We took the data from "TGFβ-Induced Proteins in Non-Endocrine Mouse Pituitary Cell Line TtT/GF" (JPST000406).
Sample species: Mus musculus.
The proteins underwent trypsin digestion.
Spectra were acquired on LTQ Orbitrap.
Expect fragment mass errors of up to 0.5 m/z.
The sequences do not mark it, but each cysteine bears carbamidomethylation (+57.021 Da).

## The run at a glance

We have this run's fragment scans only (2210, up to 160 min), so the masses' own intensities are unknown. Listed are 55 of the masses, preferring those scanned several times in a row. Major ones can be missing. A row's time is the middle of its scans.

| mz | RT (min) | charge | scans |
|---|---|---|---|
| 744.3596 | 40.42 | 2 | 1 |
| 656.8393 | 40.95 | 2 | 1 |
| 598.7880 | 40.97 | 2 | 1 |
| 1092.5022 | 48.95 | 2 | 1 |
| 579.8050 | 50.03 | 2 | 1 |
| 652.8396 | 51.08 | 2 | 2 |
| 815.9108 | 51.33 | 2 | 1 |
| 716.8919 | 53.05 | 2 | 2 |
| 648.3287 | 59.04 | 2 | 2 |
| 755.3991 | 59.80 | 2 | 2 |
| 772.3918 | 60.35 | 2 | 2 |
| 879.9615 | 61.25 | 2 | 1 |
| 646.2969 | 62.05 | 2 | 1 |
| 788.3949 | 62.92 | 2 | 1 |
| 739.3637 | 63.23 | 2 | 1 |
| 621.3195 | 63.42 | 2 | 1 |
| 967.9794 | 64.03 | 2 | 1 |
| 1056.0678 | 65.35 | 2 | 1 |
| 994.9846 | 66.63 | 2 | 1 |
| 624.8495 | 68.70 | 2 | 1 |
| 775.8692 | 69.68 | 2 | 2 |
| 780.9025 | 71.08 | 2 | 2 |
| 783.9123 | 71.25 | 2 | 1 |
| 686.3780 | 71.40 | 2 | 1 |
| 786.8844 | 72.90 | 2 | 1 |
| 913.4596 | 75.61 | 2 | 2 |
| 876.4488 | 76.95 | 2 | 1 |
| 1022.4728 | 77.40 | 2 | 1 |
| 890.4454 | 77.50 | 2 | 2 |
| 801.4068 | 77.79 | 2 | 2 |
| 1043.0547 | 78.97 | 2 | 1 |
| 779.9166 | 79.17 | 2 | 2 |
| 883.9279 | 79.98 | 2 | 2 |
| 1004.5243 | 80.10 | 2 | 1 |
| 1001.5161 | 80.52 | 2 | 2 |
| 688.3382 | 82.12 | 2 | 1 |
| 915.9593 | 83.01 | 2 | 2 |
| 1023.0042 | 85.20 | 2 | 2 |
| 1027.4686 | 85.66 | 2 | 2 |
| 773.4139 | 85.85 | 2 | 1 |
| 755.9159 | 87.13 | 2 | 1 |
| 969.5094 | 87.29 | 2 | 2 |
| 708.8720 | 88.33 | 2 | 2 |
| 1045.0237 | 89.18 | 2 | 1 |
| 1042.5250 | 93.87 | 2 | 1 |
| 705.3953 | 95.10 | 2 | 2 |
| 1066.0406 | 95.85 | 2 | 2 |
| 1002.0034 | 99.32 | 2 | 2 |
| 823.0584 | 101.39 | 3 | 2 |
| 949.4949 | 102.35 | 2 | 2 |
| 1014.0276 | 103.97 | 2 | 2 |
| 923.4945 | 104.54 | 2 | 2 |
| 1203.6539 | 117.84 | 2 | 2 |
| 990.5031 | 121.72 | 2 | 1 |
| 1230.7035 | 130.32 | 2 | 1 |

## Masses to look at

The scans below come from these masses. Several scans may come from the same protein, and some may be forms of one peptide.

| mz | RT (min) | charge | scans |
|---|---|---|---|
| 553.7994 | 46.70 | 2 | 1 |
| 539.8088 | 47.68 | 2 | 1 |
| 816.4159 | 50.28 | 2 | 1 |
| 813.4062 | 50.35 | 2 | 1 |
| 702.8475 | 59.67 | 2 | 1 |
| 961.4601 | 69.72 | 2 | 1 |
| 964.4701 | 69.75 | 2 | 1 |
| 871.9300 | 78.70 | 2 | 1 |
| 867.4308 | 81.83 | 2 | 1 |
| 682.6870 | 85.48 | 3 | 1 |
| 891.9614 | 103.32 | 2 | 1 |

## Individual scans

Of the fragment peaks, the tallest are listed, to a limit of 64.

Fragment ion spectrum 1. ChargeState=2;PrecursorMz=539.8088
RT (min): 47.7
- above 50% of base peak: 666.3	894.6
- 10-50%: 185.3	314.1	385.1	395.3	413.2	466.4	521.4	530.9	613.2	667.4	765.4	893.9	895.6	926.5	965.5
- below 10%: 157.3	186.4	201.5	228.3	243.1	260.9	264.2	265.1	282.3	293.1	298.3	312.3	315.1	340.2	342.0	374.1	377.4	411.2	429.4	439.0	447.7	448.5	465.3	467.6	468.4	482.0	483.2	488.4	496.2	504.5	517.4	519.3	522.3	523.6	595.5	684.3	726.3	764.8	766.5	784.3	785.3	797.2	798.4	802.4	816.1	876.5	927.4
Best hit: LAEVEAALEK(+6)
How sure: confident, 99%
Source protein: Plectin (Plec, Q9QXS1)
Peak identities:
  894.6 y8
  666.3 y6
  765.4 y7
  530.9 parent-H2O++
  466.4 y4
  395.3 y3 or b4-H2O
  314.1 b3
  413.2 b4
  185.3 b2
  965.5 y9
  385.1 a4
  895.6 y8 13C
  613.2 b6
  667.4 y6 13C
  926.5 b9
  684.3 b7
  282.3 y2
  264.2 y2-H2O
  876.5 y8-H2O
  766.5 y7 13C
  467.6 y4 13C
  927.4 b9 13C
  519.3 y5-H2O

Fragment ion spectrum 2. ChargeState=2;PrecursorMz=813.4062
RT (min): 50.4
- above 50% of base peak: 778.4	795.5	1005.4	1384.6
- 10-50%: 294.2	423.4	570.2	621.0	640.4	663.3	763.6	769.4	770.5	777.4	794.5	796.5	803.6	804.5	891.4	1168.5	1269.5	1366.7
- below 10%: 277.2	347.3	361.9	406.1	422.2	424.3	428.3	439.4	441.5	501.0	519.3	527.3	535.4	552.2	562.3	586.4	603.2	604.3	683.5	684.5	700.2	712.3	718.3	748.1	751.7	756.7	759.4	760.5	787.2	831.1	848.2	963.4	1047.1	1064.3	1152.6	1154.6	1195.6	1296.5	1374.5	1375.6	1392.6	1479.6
Best hit: LQDTYNLDTNTISK
How sure: confident, 99%
Source protein: Prolyl 4-hydroxylase subunit alpha-1 (P4ha1, Q60715)
Peak identities:
  1005.4 y9
  1384.6 y12
  778.4 y7
  1168.5 y10
  891.4 y8
  1269.5 y11
  663.3 y6
  1366.7 y12-H2O
  562.3 y5
  718.3 b6-NH3
  1392.6 b12
  1375.6 b12-NH3
  963.4 b8
  1064.3 b9
  603.2 b5-H2O
  1479.6 b13
  347.3 y3

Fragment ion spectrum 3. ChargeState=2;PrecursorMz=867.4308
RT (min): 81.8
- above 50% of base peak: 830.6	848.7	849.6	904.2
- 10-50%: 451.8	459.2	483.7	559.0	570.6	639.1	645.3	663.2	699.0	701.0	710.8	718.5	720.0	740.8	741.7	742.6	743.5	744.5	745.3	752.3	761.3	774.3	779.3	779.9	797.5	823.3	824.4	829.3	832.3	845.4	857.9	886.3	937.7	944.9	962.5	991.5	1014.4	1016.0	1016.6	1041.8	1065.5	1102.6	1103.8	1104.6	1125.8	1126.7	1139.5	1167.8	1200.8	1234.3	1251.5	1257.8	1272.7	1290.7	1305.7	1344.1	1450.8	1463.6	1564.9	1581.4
Best hit: DPYTGEQISLFQAMK(+6)
How sure: confident, 99%
Source protein: Plectin (Plec, Q9QXS1)
Peak identities:
  830.6 y7
  1257.8 y11
  1104.6 b10
  991.5 b9
  1200.8 y10
  774.3 b7-NH3
  1450.8 b13
  743.5 y6
  663.2 b6
  645.3 b6-H2O
  459.2 b4-H2O

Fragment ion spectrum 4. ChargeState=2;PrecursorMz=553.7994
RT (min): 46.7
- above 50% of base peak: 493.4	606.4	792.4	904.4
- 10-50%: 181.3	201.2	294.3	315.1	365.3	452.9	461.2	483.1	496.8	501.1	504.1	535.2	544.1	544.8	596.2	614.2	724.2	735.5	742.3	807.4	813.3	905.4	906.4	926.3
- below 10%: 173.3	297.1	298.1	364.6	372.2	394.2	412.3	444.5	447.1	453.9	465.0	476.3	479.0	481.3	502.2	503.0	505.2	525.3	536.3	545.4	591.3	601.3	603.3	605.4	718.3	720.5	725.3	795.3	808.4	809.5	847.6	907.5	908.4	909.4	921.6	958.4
Best hit: GGAEGELQALR(+6)
How sure: confident, 99%
Source protein: Plectin (Plec, Q9QXS1)
Peak identities:
  792.4 y7
  606.4 y5
  493.4 y4
  926.3 b10
  365.3 y3
  544.8 parent-H2O++
  614.2 b7
  813.3 b9
  742.3 b8
  294.3 y2
  735.5 y6
  483.1 b6-H2O
  315.1 b4
  181.3 y1
  496.8 y9++
  596.2 b7-H2O
  461.2 y8++
  501.1 b6
  724.2 b8-H2O
  908.4 b10-H2O
  795.3 b9-H2O
  921.6 y8
  476.3 y4-NH3
  297.1 b4-H2O
  372.2 b5
  525.3 y10++

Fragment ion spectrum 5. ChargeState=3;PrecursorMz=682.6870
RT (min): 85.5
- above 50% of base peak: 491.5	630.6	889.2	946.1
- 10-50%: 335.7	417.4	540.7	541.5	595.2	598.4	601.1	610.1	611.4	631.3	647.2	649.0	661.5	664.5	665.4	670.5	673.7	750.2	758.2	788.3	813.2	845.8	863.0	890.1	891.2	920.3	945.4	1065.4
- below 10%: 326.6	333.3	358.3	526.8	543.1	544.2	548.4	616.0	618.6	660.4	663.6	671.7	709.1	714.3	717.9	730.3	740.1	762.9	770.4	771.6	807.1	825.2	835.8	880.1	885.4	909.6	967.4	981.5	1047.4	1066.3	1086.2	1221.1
Best hit: GVLSDFMTDVPVDPGVVHR(+6)
How sure: confident, 99%
Source protein: Tumor protein D54 (Tpd52l2, Q9CYZ2)
Peak identities:
  889.2 y16++
  491.5 y9++
  670.5 y6
  945.4 y17++
  335.7 y6++
  845.8 y15++
  788.3 y14++
  598.4 y11++
  649.0 y12++
  631.3 b12++
  540.7 y10++
  1065.4 b10
  750.2 b7
  417.4 y3
  981.5 y9
  1066.3 b10 13C
  714.3 y13++
  880.1 y16-H2O++

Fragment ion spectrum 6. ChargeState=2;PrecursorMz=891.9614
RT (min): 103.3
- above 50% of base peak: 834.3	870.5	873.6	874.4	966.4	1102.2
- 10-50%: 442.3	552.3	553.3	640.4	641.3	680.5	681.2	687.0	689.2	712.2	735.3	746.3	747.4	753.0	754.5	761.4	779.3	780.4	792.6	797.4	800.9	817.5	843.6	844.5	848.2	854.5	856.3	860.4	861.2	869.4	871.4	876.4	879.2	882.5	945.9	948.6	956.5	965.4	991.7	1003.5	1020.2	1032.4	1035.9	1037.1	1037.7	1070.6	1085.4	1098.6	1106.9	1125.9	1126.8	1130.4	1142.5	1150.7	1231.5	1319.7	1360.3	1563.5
Best hit: YLQDLLAWVEENQR(+6)
How sure: confident, 99%
Source protein: Plectin (Plec, Q9QXS1)
Peak identities:
  966.4 y7
  780.4 y6
  746.3 b6
  681.2 y5
  882.5 parent-H2O++
  817.5 b7
  1231.5 b10
  1037.7 y8
  552.3 y4
  1150.7 y9
  747.4 b6 13C
  1003.5 b8
  1085.4 b9-NH3
  553.3 y4 13C

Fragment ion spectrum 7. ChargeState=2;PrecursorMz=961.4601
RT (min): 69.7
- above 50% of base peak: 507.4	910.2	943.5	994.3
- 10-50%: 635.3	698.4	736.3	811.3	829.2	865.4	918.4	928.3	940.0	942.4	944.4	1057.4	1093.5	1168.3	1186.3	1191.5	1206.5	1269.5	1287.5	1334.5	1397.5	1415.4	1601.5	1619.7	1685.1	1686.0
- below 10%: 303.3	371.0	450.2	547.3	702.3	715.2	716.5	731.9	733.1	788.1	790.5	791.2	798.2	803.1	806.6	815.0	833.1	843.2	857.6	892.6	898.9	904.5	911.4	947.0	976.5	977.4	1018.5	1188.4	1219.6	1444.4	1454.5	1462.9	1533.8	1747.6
Best hit: EQMAQQLVEETQGFQR
How sure: confident, 99%
Source protein: Plectin (Plec, Q9QXS1)
Peak identities:
  994.3 y8
  507.4 y4
  811.3 b7-H2O
  1093.5 y9
  865.4 y7
  736.3 y6
  1415.4 b12
  928.3 b8
  1269.5 b11-H2O
  1206.5 y10
  1168.3 b10-H2O
  1287.5 b11
  1057.4 b9
  698.4 b6-H2O
  1601.5 b14-H2O
  1334.5 y11
  1186.3 b10
  635.3 y5
  829.2 b7
  1619.7 b14
  1397.5 b12-H2O
  1533.8 y13
  1454.5 b13-H2O
  1747.6 b15
  547.3 y9++
  450.2 y3
  731.9 y12++
  371.0 b3-H2O
  1188.4 y10-H2O
  833.1 y14++
  303.3 y2

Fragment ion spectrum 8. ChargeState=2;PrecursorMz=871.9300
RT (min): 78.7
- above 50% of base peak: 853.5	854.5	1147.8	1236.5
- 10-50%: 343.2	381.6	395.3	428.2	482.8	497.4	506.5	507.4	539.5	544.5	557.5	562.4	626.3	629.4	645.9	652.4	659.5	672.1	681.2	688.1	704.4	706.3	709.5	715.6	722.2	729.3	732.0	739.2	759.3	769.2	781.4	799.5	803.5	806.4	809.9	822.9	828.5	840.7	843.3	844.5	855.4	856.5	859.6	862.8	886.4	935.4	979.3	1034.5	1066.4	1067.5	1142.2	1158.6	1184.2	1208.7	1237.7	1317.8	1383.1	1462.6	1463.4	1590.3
Best hit: DYFGLLFQDHPEQK(+6)
How sure: confident, 99%
Source protein: Band 4.1-like protein 2 (Epb41l2, O70318)
Peak identities:
  1236.5 b10
  1147.8 y9
  1034.5 y8
  862.8 parent-H2O++
  507.4 y4
  659.5 y11++
  1317.8 y11
  709.5 b6
  732.0 b12++
  759.3 y6
  1462.6 b12
  1237.7 b10 13C
  681.2 a6
  626.3 y5-H2O
  1463.4 b12 13C

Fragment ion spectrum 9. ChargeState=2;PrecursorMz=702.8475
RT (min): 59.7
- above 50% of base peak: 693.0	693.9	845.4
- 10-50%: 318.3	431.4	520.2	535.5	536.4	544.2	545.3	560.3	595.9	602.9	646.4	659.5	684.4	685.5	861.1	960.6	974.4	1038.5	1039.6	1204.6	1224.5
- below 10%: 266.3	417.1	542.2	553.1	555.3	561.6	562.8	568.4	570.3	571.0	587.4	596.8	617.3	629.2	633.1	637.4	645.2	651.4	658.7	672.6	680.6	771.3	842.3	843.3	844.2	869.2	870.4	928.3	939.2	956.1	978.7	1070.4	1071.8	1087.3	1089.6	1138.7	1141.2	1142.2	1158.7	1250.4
Best hit: ISDEDWDIIHR(+6)
How sure: confident, 99%
Source protein: Peroxisomal multifunctional enzyme type 2 (Hsd17b4, P51660)
Peak identities:
  845.4 y6
  431.4 y3
  544.2 y4
  659.5 y5
  602.9 y9++
  646.4 y10++
  960.6 y7
  1224.5 b10
  560.3 b5
  1204.6 y9
  318.3 y2
  974.4 b8
  1089.6 y8
  843.3 b7-H2O
  542.2 b5-H2O

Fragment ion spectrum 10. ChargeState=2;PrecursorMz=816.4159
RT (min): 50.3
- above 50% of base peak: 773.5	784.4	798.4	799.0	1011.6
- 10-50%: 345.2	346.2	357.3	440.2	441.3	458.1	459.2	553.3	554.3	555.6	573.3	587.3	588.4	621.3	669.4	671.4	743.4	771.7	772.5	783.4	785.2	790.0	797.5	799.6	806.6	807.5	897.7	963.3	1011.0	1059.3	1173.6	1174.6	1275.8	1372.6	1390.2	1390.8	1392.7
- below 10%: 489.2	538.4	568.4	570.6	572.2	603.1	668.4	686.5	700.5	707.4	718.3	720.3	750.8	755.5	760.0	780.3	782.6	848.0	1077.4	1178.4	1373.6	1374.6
Compared with scan 2, this peptide measures about 6.02 Da heavier. Recurring here: that scan's b12. Moved by the same mass: that scan's y5 to 568.4, y6 to 669.4, y7 to 784.4, y8 to 897.7, y9 to 1011.6.
Best hit: LQDTYNLDTNTISK(+6)
How sure: confident, 99%
Source protein: Prolyl 4-hydroxylase subunit alpha-1 (P4ha1, Q60715)
Peak identities:
  1011.6 y9
  784.4 y7
  897.7 y8
  669.4 y6
  1174.6 y10
  1390.8 y12
  458.1 b4
  1392.7 b12
  357.3 b3
  440.2 b4-H2O
  1275.8 y11
  785.2 y7 13C
  621.3 b5
  718.3 b6-NH3
  1374.6 b12-H2O
  1178.4 b10
  568.4 y5
  707.4 a6
  760.0 y13++

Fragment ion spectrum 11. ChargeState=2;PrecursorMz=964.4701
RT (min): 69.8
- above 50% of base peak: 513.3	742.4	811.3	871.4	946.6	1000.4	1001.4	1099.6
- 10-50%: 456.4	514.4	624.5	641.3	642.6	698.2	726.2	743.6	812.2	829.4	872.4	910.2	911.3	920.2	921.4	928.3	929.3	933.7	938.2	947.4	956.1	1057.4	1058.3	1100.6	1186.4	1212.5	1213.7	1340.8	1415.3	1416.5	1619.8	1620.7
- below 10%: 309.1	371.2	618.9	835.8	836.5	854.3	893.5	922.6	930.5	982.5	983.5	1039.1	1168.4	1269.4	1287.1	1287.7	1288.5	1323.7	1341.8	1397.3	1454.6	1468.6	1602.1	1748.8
Against scan 7, the neutral mass is about 6.02 Da heavier. Shared peaks include scan 7's b7, b8, b9, b11 and b14. Moved by the same mass: that scan's y2 to 309.1, y3 to 456.4, y4 to 513.3, y5 to 641.3, y6 to 742.4.
Best hit: EQMAQQLVEETQGFQR(+6)
How sure: confident, 99%
Source protein: Plectin (Plec, Q9QXS1)
Peak identities:
  1000.4 y8
  811.3 b7-H2O
  513.3 y4
  1001.4 y8 13C
  1099.6 y9
  871.4 y7
  742.4 y6
  928.3 b8
  641.3 y5
  1340.8 y11
  812.2 b7-H2O 13C
  872.4 y7 13C
  1100.6 y9 13C
  829.4 b7
  1057.4 b9
  514.4 y4 13C
  743.6 y6 13C
  456.4 y3
  698.2 b6-H2O
  1058.3 b9 13C
  1619.8 b14
  1620.7 b14 13C
  309.1 y2
  1287.7 b11
  1341.8 y11 13C
  982.5 y8-H2O
  1323.7 y11-NH3
  1454.6 b13-H2O
  371.2 b3-H2O
  1288.5 b11 13C
  1168.4 b10-H2O
  854.3 y7-NH3

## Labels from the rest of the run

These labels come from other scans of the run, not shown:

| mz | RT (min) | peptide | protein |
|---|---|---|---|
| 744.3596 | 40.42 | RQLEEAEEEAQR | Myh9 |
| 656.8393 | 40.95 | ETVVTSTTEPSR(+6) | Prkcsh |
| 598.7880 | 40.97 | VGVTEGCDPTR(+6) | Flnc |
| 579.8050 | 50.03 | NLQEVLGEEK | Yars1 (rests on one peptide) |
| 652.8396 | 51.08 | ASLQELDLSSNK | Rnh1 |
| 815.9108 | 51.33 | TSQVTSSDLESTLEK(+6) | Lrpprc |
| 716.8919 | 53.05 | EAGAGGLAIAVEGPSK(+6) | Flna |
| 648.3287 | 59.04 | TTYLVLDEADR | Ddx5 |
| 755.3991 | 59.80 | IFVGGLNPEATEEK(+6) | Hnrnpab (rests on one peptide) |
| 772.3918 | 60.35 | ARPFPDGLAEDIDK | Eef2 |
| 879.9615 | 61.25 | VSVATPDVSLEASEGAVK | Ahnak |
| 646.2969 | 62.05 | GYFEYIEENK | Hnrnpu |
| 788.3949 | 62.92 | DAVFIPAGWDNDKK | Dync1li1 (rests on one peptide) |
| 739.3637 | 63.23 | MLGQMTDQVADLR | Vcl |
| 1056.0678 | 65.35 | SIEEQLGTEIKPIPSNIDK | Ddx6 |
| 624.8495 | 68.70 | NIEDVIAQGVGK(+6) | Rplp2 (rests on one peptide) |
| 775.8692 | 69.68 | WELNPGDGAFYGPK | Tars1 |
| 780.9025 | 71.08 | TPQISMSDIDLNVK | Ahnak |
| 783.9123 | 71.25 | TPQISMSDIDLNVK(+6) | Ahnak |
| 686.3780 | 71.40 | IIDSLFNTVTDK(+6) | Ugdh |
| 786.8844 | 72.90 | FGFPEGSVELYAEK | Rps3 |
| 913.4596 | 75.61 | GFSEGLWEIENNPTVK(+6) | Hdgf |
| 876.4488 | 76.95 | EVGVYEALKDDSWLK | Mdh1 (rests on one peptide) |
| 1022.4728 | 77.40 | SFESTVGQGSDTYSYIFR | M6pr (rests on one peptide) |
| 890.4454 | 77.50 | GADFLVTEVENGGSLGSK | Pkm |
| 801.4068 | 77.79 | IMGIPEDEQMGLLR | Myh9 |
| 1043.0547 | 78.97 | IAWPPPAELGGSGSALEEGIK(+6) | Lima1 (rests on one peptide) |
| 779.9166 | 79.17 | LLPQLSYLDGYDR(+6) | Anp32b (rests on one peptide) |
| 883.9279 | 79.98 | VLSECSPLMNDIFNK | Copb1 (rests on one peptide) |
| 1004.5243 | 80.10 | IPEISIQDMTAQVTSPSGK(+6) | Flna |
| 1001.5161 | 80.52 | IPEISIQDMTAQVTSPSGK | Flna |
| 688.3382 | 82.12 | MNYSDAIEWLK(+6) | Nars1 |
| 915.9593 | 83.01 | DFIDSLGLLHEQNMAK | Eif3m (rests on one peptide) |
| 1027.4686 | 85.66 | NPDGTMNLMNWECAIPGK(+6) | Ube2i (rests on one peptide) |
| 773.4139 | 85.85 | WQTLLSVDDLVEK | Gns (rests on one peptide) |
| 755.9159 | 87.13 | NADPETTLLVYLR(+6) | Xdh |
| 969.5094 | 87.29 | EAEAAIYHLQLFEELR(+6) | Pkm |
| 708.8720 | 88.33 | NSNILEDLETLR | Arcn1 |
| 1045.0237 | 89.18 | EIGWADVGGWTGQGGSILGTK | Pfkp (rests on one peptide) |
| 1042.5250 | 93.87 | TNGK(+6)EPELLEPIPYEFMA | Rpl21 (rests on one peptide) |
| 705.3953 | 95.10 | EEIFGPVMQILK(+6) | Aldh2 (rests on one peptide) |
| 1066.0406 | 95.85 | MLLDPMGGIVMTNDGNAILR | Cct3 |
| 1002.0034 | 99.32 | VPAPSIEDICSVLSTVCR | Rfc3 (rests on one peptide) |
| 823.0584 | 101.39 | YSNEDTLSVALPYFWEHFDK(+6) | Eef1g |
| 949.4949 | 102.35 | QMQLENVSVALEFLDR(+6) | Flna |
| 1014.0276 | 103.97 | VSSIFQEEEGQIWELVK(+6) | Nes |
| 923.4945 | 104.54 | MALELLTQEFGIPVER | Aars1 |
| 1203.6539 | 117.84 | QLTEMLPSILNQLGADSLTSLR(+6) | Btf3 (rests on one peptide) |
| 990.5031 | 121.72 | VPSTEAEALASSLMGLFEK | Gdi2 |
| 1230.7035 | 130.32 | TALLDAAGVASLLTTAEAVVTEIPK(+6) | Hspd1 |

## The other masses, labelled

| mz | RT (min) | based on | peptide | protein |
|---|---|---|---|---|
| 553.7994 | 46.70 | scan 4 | GGAEGELQALR(+6) | Plec |
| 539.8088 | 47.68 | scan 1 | LAEVEAALEK(+6) | Plec |
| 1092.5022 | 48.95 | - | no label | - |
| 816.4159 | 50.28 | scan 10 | LQDTYNLDTNTISK(+6) | P4ha1 |
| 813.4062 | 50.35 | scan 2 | LQDTYNLDTNTISK | P4ha1 |
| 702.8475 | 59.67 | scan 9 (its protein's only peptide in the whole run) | ISDEDWDIIHR(+6) | Hsd17b4 (rests on one peptide) |
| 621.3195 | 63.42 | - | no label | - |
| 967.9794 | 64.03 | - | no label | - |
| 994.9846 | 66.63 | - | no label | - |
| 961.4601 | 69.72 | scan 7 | EQMAQQLVEETQGFQR | Plec |
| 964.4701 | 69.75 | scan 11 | EQMAQQLVEETQGFQR(+6) | Plec |
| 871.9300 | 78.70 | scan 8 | DYFGLLFQDHPEQK(+6) | Epb41l2 |
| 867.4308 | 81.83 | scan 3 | DPYTGEQISLFQAMK(+6) | Plec |
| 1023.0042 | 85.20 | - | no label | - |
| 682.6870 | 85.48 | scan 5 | GVLSDFMTDVPVDPGVVHR(+6) | Tpd52l2 |
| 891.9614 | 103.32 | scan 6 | YLQDLLAWVEENQR(+6) | Plec |

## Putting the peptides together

- Scans 1, 3, 4, 6, 7 and 11: 5 peptides of Plectin (Plec, Q9QXS1). These scans cover residues 669-682, 1507-1516, 1614-1624, 2496-2511 and 2923-2937 of its 4691 residues.